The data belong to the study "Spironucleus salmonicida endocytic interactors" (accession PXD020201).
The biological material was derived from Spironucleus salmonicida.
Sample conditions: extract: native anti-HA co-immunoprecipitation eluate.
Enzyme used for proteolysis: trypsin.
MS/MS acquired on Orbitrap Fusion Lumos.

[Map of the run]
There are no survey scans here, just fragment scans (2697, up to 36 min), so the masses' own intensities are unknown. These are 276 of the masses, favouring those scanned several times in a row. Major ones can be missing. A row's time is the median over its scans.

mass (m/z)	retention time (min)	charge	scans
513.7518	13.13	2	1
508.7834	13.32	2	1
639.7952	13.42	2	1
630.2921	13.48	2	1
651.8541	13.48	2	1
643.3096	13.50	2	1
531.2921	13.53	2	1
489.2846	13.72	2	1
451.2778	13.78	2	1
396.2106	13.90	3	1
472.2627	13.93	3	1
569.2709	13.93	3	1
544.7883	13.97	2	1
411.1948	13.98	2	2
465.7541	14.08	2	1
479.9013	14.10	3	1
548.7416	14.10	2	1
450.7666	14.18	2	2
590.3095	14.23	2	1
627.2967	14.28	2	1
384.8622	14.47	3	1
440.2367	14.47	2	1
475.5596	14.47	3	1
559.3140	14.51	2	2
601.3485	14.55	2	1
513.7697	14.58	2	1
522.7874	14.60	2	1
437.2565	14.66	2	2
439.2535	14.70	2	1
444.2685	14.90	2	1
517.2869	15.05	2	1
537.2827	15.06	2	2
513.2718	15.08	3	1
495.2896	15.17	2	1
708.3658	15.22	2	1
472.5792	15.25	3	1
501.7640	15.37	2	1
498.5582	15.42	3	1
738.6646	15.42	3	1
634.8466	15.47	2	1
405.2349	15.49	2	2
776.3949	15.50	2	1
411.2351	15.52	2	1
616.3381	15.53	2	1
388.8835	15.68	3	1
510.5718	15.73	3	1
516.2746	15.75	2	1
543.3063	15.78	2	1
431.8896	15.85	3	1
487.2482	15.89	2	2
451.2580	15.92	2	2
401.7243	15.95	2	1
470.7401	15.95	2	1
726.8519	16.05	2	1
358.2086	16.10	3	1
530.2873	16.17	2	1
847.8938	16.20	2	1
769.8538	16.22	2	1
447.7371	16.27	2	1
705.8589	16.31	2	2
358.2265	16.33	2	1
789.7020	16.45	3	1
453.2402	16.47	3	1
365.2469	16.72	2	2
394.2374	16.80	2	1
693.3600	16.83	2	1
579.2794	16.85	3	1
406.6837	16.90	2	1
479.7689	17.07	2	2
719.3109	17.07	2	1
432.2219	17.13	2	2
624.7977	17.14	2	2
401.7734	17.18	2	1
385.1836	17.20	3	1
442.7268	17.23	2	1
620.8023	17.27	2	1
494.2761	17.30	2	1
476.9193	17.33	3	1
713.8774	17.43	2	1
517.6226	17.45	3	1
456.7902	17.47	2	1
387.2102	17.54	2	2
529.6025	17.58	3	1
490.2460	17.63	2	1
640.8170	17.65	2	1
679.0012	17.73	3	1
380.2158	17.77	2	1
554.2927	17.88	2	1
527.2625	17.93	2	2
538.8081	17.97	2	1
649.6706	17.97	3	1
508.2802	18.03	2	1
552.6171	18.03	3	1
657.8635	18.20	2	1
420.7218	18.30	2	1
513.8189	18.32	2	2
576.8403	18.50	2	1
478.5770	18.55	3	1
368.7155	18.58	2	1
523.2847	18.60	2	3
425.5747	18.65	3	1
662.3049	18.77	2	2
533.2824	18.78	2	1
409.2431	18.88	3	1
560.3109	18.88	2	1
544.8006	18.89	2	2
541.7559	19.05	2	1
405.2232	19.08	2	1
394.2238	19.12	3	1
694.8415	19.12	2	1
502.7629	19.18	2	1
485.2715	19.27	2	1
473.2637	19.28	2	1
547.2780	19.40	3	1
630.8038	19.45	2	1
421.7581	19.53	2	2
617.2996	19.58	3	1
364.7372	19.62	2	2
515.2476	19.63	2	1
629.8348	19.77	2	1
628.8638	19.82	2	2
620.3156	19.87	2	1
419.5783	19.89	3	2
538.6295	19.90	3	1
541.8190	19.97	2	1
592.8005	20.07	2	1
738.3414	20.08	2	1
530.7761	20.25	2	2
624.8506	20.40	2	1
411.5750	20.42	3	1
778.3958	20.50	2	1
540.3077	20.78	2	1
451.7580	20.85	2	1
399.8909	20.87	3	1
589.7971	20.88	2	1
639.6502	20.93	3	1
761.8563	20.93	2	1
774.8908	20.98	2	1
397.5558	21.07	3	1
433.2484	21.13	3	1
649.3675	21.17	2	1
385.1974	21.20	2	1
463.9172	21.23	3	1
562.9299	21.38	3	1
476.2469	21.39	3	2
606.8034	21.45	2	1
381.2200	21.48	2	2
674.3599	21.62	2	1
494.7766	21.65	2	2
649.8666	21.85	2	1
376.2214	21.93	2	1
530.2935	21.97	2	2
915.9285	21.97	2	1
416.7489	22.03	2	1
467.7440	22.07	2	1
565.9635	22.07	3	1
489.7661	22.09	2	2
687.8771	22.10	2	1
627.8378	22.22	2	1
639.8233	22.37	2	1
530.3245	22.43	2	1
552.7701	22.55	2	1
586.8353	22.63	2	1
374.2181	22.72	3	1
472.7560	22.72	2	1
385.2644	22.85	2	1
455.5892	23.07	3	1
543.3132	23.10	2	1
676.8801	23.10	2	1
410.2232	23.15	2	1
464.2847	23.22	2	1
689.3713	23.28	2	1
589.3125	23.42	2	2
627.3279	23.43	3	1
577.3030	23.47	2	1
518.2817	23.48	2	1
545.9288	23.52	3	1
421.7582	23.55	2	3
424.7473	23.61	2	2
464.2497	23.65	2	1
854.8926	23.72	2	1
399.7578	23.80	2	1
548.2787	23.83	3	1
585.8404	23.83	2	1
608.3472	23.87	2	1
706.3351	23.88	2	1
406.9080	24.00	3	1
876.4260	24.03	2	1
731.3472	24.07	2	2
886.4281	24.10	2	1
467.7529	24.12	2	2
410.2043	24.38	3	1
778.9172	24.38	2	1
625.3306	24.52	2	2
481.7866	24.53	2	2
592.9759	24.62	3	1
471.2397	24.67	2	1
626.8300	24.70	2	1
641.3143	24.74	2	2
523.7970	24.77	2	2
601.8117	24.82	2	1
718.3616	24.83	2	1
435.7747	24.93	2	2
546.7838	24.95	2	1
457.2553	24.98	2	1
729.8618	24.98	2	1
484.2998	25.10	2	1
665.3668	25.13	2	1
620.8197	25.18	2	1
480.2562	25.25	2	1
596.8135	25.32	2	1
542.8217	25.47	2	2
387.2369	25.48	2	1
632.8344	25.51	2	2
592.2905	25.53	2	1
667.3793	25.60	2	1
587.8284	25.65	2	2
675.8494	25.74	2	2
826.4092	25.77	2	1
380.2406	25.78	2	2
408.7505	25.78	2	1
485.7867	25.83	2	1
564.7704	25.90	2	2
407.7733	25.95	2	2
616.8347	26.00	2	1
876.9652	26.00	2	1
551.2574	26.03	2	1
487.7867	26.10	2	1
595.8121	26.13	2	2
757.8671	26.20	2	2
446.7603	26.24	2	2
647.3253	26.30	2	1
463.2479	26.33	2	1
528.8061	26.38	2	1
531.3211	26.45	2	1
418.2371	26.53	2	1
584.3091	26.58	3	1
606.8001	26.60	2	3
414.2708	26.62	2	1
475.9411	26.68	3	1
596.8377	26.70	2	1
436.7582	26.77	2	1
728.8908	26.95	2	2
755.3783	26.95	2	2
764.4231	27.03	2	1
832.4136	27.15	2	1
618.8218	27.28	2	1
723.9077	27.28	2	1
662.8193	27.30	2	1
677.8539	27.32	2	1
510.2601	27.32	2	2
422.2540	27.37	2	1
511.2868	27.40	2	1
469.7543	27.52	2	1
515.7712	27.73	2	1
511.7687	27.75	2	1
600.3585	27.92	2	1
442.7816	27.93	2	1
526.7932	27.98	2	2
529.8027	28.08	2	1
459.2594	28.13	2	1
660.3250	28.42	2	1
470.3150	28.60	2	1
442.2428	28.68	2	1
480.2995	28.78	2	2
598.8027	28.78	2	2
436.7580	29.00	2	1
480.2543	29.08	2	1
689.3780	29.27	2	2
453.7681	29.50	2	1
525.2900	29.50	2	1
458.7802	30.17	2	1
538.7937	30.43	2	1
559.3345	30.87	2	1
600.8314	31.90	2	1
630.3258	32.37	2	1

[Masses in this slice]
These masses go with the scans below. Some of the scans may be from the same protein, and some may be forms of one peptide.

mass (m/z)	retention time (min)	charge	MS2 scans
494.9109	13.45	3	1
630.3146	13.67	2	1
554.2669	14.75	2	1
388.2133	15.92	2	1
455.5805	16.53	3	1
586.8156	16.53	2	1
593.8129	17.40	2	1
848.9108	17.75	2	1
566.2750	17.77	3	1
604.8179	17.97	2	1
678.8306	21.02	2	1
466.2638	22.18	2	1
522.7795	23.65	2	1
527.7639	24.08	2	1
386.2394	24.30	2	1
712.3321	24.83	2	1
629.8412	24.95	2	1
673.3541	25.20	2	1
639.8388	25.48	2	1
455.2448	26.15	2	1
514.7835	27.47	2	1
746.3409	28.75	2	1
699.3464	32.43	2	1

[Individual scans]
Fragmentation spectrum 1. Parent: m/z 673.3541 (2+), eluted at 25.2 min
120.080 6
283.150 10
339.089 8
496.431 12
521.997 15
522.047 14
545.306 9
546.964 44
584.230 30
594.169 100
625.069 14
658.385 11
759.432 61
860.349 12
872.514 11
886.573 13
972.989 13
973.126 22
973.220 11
Likeliest peptide: ETDQITLEQLR [0.90]
Protein: Uncharacterized protein (SS50377_15028, V6LW14)
Annotation:
m/z 759.432: y6
m/z 658.385: y5
m/z 872.514: y7
m/z 545.306: y4

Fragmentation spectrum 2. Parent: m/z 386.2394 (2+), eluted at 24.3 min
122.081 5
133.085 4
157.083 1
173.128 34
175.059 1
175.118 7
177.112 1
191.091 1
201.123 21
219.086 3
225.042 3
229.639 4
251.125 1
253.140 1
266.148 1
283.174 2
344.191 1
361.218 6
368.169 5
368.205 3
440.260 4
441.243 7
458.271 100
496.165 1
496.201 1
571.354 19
Likeliest peptide: SLIPSVR [0.98]
Protein: Ribosomal protein S13 (SS50377_13328, V6LQJ8)
Annotation:
m/z 458.271: y4
m/z 173.128: a2
m/z 201.123: b2
m/z 571.354: y5
m/z 441.243: y4-NH3
m/z 175.118: y1
m/z 361.218: y3
m/z 229.639: y4++
m/z 440.260: y4-H2O
m/z 344.191: y3-NH3

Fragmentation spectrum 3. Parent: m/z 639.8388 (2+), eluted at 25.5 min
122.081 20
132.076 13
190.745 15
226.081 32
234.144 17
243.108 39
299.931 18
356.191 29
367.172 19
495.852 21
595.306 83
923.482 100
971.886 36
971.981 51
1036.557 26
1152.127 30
Likeliest peptide: NQINTIFVDSK [0.90]
Protein: Acyl-CoA synthetase (SS50377_15002, V6LKT9)
Annotation:
m/z 923.482: y8
m/z 595.306: y5
m/z 243.108: b2
m/z 226.081: b2-NH3
m/z 356.191: b3
m/z 1036.557: y9
m/z 234.144: y2

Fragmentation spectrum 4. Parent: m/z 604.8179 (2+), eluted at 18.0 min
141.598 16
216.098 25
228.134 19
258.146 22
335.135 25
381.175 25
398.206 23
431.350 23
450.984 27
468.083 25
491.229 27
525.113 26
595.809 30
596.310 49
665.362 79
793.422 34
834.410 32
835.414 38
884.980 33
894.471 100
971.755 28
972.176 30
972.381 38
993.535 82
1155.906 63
Likeliest peptide: QSVTQLNYQK [0.90]
Protein: Uncharacterized protein (SS50377_13345, V6LPK1)
Annotation:
m/z 894.471: y7
m/z 993.535: y8
m/z 665.362: y5
m/z 596.310: p-NH3++
m/z 793.422: y6
m/z 595.809: p-H2O++
m/z 216.098: b2
m/z 398.206: b4-H2O
m/z 258.146: y2-NH3
m/z 228.134: int. LN

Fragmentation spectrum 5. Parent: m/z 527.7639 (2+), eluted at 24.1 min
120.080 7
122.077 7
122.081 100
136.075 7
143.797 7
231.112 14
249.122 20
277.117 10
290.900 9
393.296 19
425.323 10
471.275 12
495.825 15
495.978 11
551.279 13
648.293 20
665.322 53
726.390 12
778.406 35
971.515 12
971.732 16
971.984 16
Likeliest peptide: EFINEFQK [0.50]; alternatively EFINFEQK [0.20]
More than one sequence is compatible with the scan.
Protein: Uncharacterized protein (SS50377_13345, V6LPK1), if the peptide is right
Annotation (first sequence):
m/z 665.322: y5
m/z 778.406: y6
m/z 648.293: y5-NH3
m/z 249.122: a2
m/z 551.279: y4
m/z 277.117: b2
m/z 120.080: immonium F

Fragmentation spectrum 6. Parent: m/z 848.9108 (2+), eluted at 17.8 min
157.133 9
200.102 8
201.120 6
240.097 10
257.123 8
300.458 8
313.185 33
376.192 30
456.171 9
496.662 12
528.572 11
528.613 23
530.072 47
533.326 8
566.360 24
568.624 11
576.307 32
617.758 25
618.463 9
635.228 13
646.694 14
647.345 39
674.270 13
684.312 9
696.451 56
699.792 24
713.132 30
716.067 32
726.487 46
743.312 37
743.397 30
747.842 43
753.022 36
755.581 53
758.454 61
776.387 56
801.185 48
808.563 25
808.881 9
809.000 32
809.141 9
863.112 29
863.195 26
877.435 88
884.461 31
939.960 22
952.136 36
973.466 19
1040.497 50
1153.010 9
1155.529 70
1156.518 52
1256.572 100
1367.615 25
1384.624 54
Likeliest peptide: IAQQTDYTEATVNSR [0.99]
Protein: Uncharacterized protein (SS50377_10327, V6LXP1)
Annotation:
m/z 1256.572: y11
m/z 877.435: y8
m/z 1155.529: y10
m/z 776.387: y7
m/z 1384.624: y12
m/z 1040.497: y9
m/z 747.842: y13-H2O++
m/z 647.345: y6
m/z 313.185: b3
m/z 576.307: y5
m/z 376.192: y3
m/z 684.312: y12-NH3++
m/z 157.133: a2

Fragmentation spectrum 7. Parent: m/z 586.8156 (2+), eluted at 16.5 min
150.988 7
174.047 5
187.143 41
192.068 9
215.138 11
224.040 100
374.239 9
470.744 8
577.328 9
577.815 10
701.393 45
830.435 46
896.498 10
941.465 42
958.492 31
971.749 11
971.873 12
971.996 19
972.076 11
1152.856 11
Likeliest peptide: TLQEAQQNLK [0.90]
Protein: Acyl-CoA synthetase (SS50377_15002, V6LKT9)
Annotation:
m/z 830.435: y7
m/z 701.393: y6
m/z 941.465: y8-NH3
m/z 187.143: a2
m/z 958.492: y8
m/z 215.138: b2
m/z 577.815: p-H2O++
m/z 374.239: y3
m/z 470.744: y8-H2O++

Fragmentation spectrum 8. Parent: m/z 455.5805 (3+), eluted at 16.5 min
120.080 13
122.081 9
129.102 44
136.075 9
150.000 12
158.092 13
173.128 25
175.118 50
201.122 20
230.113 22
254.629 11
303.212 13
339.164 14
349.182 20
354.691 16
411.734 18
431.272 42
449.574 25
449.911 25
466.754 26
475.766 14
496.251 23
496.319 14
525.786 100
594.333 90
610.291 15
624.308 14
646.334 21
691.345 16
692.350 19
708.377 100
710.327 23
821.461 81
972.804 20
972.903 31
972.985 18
Likeliest peptide: QSVTQLNYQKR [0.99]
Protein: Uncharacterized protein (SS50377_13345, V6LPK1)
Annotation:
m/z 525.786: y8++
m/z 708.377: y5
m/z 594.333: y4
m/z 821.461: y6
m/z 175.118: y1
m/z 431.272: y3
m/z 466.754: y7-NH3++
m/z 449.911: p-H2O+++ isotope
m/z 173.128: int. VT-CO
m/z 449.574: p-H2O+++
m/z 230.113: int. TQ
m/z 201.122: int. VT
m/z 691.345: y5-NH3
m/z 354.691: y5++
m/z 158.092: y1-NH3
m/z 303.212: y2
m/z 136.075: immonium Y

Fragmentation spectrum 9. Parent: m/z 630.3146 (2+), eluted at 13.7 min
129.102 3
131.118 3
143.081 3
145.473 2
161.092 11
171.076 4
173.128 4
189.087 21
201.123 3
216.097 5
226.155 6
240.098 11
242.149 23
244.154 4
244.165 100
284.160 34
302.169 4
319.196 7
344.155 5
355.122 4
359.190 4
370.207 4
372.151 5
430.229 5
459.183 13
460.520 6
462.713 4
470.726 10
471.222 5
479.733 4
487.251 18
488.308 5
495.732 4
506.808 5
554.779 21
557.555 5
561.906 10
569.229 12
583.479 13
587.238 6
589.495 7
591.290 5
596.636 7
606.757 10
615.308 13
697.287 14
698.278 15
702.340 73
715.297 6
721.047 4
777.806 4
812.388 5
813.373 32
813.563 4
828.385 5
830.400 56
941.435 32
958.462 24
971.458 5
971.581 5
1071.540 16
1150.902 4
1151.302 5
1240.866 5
Likeliest peptide: TSLQQSQQDPK [0.99]
Protein: Uncharacterized protein (SS50377_13345, V6LPK1)
Annotation:
m/z 244.165: y2
m/z 702.340: y6
m/z 830.400: y7
m/z 284.160: b3-H2O
m/z 813.373: y7-NH3
m/z 941.435: y8-NH3
m/z 958.462: y8
m/z 242.149: int. LQ
m/z 189.087: b2
m/z 487.251: y4
m/z 1071.540: y9
m/z 615.308: y5
m/z 459.183: int. SQQD
m/z 161.092: a2
m/z 470.726: y8-H2O++
m/z 226.155: y2-H2O
m/z 216.097: int. QS
m/z 812.388: y7-H2O
m/z 344.155: int. QQS
m/z 471.222: y8-NH3++
m/z 430.229: b4
m/z 372.151: int. QQD
m/z 302.169: b3
m/z 479.733: y8++
m/z 173.128: int. SL-CO
m/z 370.207: int. LQQ
m/z 171.076: b2-H2O
m/z 359.190: y3
m/z 201.123: int. SL
m/z 129.102: y1-H2O

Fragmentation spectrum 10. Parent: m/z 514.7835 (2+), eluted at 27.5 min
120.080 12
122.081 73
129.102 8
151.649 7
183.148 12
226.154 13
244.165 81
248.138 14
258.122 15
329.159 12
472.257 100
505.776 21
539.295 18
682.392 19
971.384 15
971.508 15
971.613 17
Likeliest peptide: QFAPIPMPK [0.90]
Protein: Kelch repeat-containing protein (SS50377_14569, V6LLP4)
Annotation:
m/z 472.257: y4
m/z 244.165: y2
m/z 505.776: p-H2O++
m/z 682.392: y6
m/z 539.295: b5-H2O
m/z 258.122: b2-H2O
m/z 248.138: a2
m/z 226.154: y2-H2O
m/z 329.159: b3-H2O
m/z 120.080: immonium F
m/z 129.102: y1-H2O

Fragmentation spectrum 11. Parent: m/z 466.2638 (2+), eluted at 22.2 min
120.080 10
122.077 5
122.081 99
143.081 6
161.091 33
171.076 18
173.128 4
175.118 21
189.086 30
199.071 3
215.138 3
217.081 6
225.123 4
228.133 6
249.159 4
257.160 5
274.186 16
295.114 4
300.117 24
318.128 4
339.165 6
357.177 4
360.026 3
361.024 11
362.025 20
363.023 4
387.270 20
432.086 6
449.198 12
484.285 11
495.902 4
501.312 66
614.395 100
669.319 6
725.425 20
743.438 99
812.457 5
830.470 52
Likeliest peptide: TSELNLVR [0.99]
Protein: Ribosomal protein S3a (SS50377_11119, V6M581)
Annotation:
m/z 614.395: y5
m/z 743.438: y6
m/z 501.312: y4
m/z 830.470: y7
m/z 161.091: a2
m/z 189.086: b2
m/z 300.117: b3-H2O
m/z 175.118: y1
m/z 387.270: y3
m/z 725.425: y6-H2O
m/z 171.076: b2-H2O
m/z 274.186: y2
m/z 484.285: y4-NH3
m/z 228.133: int. LN
m/z 339.165: int. ELN-H2O
m/z 217.081: int. SE
m/z 257.160: y2-NH3
m/z 812.457: y7-H2O
m/z 357.177: int. ELN
m/z 318.128: b3
m/z 199.071: int. SE-H2O

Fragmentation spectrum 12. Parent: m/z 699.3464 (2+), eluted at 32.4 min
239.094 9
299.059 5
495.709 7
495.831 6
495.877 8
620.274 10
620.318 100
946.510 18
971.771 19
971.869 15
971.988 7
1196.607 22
Likeliest peptide: NSSYFVEWIPR [0.60]
Protein: Tubulin beta chain (SS50377_28696, A0A9P8RUS2), if the peptide is right
Annotation:
m/z 1196.607: y9
m/z 946.510: y7

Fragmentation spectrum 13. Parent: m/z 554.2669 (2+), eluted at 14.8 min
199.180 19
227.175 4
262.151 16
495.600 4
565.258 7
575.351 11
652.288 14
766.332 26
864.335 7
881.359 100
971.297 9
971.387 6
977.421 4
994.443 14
Likeliest peptide: ILDNSSTDSR [0.99]
Protein: Uncharacterized protein (SS50377_10327, V6LXP1)
Annotation:
m/z 881.359: y8
m/z 766.332: y7
m/z 199.180: a2
m/z 262.151: y2
m/z 652.288: y6
m/z 994.443: y9
m/z 565.258: y5
m/z 864.335: y8-NH3
m/z 977.421: y9-NH3
m/z 227.175: b2

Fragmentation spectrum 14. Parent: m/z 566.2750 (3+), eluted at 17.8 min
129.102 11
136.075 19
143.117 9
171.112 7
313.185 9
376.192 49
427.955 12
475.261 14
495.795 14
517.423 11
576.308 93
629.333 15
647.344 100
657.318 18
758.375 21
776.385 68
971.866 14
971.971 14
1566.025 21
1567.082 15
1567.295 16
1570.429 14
The same neutral mass as scan 6, at another charge and at about the same time. The peaks in common include scan 6's b3, y3, y5, y6 and y7.
Likeliest peptide: IAQQTDYTEATVNSR [0.99]
Protein: Uncharacterized protein (SS50377_10327, V6LXP1)
Annotation:
m/z 647.344: y6
m/z 576.308: y5
m/z 776.385: y7
m/z 376.192: y3
m/z 758.375: y7-H2O
m/z 136.075: immonium Y
m/z 657.318: b6
m/z 629.333: y6-H2O
m/z 475.261: y4
m/z 313.185: b3

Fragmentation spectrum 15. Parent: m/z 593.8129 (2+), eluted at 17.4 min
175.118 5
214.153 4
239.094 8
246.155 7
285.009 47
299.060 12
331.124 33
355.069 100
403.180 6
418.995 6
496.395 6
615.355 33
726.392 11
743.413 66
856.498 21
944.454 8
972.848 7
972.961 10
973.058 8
Likeliest peptide: SDQIQQQIAR [0.99]
Protein: Uncharacterized protein (SS50377_15028, V6LW14)
Annotation:
m/z 743.413: y6
m/z 331.124: b3
m/z 615.355: y5
m/z 856.498: y7
m/z 726.392: y6-NH3
m/z 246.155: y2
m/z 175.118: y1

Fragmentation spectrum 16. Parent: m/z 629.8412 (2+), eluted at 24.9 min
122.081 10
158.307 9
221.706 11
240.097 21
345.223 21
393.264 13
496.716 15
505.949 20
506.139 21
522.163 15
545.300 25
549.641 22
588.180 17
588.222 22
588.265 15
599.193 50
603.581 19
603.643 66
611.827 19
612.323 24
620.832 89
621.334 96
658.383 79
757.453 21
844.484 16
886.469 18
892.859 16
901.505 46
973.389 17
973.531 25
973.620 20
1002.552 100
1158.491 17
Likeliest peptide: QQTGSVLAEIGR [0.99]
Protein: Flagellar associated protein (SS50377_11648, V6LVE9)
Annotation:
m/z 1002.552: y10
m/z 621.334: p-H2O++ isotope
m/z 620.832: p-H2O++
m/z 658.383: y6
m/z 901.505: y9
m/z 545.300: y5
m/z 757.453: y7
m/z 345.223: y3
m/z 240.097: b2-NH3
m/z 844.484: y8

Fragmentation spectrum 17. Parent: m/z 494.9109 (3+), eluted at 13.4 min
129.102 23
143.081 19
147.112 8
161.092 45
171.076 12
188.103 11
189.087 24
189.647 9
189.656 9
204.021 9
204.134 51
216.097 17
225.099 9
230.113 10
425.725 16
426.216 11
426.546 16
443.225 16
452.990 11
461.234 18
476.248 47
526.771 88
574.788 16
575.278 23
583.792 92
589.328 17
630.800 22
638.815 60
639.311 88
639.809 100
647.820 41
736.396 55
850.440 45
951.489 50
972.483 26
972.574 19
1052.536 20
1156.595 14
Likeliest peptide: STQNTTNFKQEGK [0.99]
Protein: Uncharacterized protein (SS50377_13345, V6LPK1)
Annotation:
m/z 639.809: y11-NH3++ isotope
m/z 583.792: y10++
m/z 639.311: y11-NH3++
m/z 526.771: y9++
m/z 638.815: y11-H2O++
m/z 736.396: y6
m/z 204.134: y2
m/z 951.489: y8
m/z 476.248: y8++
m/z 161.092: a2
m/z 850.440: y7
m/z 647.820: y11++
m/z 189.087: b2
m/z 575.278: y10-NH3++
m/z 129.102: y1-H2O
m/z 1052.536: y9
m/z 461.234: y4
m/z 589.328: y5
m/z 216.097: int. NT
m/z 574.788: y10-H2O++
m/z 425.725: y7++
m/z 443.225: y4-H2O
m/z 171.076: b2-H2O
m/z 188.103: int. NT-CO
m/z 230.113: int. TQ
m/z 147.112: y1

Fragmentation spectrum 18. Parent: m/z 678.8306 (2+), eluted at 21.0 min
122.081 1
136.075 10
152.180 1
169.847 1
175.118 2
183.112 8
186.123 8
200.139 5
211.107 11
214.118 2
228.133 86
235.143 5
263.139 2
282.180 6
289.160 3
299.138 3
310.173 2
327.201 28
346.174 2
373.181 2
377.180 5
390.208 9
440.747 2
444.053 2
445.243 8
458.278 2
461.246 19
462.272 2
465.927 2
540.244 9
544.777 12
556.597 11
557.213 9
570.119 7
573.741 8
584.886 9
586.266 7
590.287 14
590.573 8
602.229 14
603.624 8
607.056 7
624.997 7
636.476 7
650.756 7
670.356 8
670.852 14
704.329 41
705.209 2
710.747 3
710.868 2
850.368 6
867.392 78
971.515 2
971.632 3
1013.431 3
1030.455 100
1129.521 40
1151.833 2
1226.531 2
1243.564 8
Likeliest peptide: INVYYNEATGGR [0.99]
Protein: Tubulin beta chain (SS50377_28696, A0A9P8RUS2)
Annotation:
m/z 1030.455: y9
m/z 228.133: b2
m/z 867.392: y8
m/z 704.329: y7
m/z 1129.521: y10
m/z 327.201: b3
m/z 461.246: y5
m/z 590.287: y6
m/z 211.107: b2-NH3
m/z 136.075: immonium Y
m/z 540.244: int. NVYY
m/z 390.208: y4
m/z 1243.564: y11
m/z 186.123: int. NV-CO
m/z 850.368: y8-NH3
m/z 200.139: a2
m/z 377.180: int. NVY
m/z 235.143: int. VY-CO
m/z 289.160: y3
m/z 1013.431: y9-NH3
m/z 175.118: y1
m/z 214.118: int. NV
m/z 1226.531: y11-NH3
m/z 263.139: int. VY
m/z 373.181: y4-NH3
m/z 310.173: b3-NH3

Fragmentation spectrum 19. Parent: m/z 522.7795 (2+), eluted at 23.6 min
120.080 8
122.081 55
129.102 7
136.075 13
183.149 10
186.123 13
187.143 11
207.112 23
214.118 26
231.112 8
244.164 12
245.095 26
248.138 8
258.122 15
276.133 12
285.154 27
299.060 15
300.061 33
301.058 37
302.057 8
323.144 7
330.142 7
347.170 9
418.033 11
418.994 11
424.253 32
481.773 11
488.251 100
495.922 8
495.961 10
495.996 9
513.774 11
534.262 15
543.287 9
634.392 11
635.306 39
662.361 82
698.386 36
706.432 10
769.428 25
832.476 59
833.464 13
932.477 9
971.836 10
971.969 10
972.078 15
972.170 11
Compared with scan 10, the neutral mass is about 15.99 Da heavier. Recurring here: that scan's y2. Shifted by that mass: scan 10's y4 to 488.251, y6 to 698.386.
Likeliest peptide: QFAPIPM(+15.99)PK [0.99]
Protein: Kelch repeat-containing protein (SS50377_14569, V6LLP4)
Annotation:
m/z 488.251: y4
m/z 698.386: y6
m/z 424.253: y4-CH4SO
m/z 769.428: y7
m/z 258.122: b2-H2O
m/z 276.133: b2
m/z 244.164: y2
m/z 634.392: y6-CH4SO
m/z 513.774: p-H2O++
m/z 347.170: b3
m/z 120.080: immonium F
m/z 248.138: a2
m/z 330.142: b3-NH3
m/z 129.102: y1-H2O

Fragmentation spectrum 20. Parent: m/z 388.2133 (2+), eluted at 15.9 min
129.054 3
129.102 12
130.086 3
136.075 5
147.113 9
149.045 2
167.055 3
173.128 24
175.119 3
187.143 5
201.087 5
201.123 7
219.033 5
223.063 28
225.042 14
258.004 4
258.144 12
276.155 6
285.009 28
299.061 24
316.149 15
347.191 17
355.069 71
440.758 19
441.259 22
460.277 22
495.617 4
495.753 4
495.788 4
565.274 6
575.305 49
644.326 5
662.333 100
Likeliest peptide: LSDLAEK [0.99]
Protein: Acyl-CoA synthetase (SS50377_15002, V6LKT9)
Annotation:
m/z 662.333: y6
m/z 575.305: y5
m/z 173.128: a2
m/z 460.277: y4
m/z 347.191: y3
m/z 316.149: b3
m/z 258.144: y2-H2O
m/z 129.102: y1-H2O
m/z 147.113: y1
m/z 201.123: b2
m/z 276.155: y2
m/z 201.087: int. AE
m/z 644.326: y6-H2O
m/z 130.086: y1-NH3

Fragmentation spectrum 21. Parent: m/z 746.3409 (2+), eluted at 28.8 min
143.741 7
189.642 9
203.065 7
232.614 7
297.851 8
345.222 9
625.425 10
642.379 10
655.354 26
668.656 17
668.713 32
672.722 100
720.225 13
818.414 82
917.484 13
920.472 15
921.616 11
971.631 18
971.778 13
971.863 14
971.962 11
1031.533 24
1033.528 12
Likeliest peptide: SDEENVYYFGLR [0.99]
Protein: Uncharacterized protein (SS50377_13345, V6LPK1)
Annotation:
m/z 818.414: y6
m/z 655.354: y5
m/z 1031.533: y8
m/z 917.484: y7
m/z 345.222: y3
m/z 203.065: b2

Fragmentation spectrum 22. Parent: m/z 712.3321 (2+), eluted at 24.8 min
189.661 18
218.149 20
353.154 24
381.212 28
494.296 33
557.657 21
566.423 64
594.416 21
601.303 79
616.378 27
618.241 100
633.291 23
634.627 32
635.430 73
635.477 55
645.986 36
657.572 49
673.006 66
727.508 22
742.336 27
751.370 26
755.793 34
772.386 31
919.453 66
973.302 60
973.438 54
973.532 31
Likeliest peptide: M(+15.99)TQQFYDIYAK [0.99]
Protein: Uncharacterized protein (SS50377_13345, V6LPK1)
Annotation:
m/z 919.453: y7
m/z 494.296: y4
m/z 772.386: y6
m/z 381.212: y3
m/z 218.149: y2

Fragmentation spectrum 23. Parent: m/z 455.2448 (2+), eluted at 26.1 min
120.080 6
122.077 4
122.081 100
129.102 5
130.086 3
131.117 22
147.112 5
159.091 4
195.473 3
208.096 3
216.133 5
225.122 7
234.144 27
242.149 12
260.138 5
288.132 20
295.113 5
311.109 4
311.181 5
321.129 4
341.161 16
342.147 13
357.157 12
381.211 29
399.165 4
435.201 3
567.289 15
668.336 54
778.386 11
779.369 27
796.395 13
Likeliest peptide: LQTWFSK [0.99]
Protein: Kelch repeat-containing protein (SS50377_14569, V6LLP4)
Annotation:
m/z 668.336: y5
m/z 381.211: y3
m/z 779.369: y6-NH3
m/z 234.144: y2
m/z 288.132: int. TW
m/z 567.289: y4
m/z 796.395: y6
m/z 242.149: b2
m/z 778.386: y6-H2O
m/z 225.122: b2-NH3
m/z 120.080: immonium F
m/z 260.138: int. TW-CO
m/z 147.112: y1
m/z 216.133: y2-H2O
m/z 129.102: y1-H2O
m/z 159.091: immonium W
m/z 130.086: y1-NH3
m/z 435.201: int. TWF

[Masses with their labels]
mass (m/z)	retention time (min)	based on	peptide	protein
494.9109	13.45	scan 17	STQNTTNFKQEGK	Uncharacterized protein (V6LPK1)
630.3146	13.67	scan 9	TSLQQSQQDPK	Uncharacterized protein (V6LPK1)
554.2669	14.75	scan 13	ILDNSSTDSR	Uncharacterized protein (V6LXP1)
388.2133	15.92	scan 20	LSDLAEK	Acyl-CoA synthetase (V6LKT9)
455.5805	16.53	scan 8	QSVTQLNYQKR	Uncharacterized protein (V6LPK1)
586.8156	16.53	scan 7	TLQEAQQNLK	Acyl-CoA synthetase (V6LKT9)
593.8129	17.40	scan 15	SDQIQQQIAR	Uncharacterized protein (V6LW14)
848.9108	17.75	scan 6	IAQQTDYTEATVNSR	Uncharacterized protein (V6LXP1)
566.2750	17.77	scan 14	IAQQTDYTEATVNSR	Uncharacterized protein (V6LXP1)
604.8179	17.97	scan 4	QSVTQLNYQK	Uncharacterized protein (V6LPK1)
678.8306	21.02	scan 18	INVYYNEATGGR	Tubulin beta chain (A0A9P8RUS2)
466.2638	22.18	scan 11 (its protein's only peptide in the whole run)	TSELNLVR	Ribosomal protein S3a (V6M581) (rests on one peptide)
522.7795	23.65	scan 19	QFAPIPM(+15.99)PK	Kelch repeat-containing protein (V6LLP4)
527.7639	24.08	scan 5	EFINEFQK (uncertain)	Uncharacterized protein (V6LPK1), if the peptide is right
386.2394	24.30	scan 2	SLIPSVR	Ribosomal protein S13 (V6LQJ8)
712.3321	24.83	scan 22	M(+15.99)TQQFYDIYAK	Uncharacterized protein (V6LPK1)
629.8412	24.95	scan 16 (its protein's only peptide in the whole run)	QQTGSVLAEIGR	Flagellar associated protein (V6LVE9) (rests on one peptide)
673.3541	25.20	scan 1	ETDQITLEQLR	Uncharacterized protein (V6LW14)
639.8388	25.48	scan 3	NQINTIFVDSK	Acyl-CoA synthetase (V6LKT9)
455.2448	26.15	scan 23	LQTWFSK	Kelch repeat-containing protein (V6LLP4)
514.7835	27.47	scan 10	QFAPIPMPK	Kelch repeat-containing protein (V6LLP4)
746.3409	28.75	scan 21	SDEENVYYFGLR	Uncharacterized protein (V6LPK1)
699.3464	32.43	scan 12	NSSYFVEWIPR (uncertain)	Tubulin beta chain (A0A9P8RUS2), if the peptide is right

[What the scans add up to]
- Scans 1 and 15: 2 peptides of Uncharacterized protein (SS50377_15028, V6LW14). These scans cover residues 551-561 and 718-727 of its 1031 residues.
- Scans 3, 7 and 20: 3 peptides of Acyl-CoA synthetase (SS50377_15002, V6LKT9). These scans cover residues 336-345, 427-437 and 470-476 of its 810 residues.
- Scans 4, 8, 9, 17, 21 and 22: 6 peptides of Uncharacterized protein (SS50377_13345, V6LPK1). These scans cover residues 418-428, 716-726, 894-906, 1197-1207 and 1308-1319 of its 1366 residues. Scan 5 may belong here too.
- Scans 6, 13 and 14: 2 peptides of Uncharacterized protein (SS50377_10327, V6LXP1). These scans cover residues 425-434 and 1253-1267 of its 1280 residues.
- Scans 10, 19 and 23: 2 peptides of Kelch repeat-containing protein (SS50377_14569, V6LLP4). These scans cover residues 83-89 and 257-265 of its 795 residues.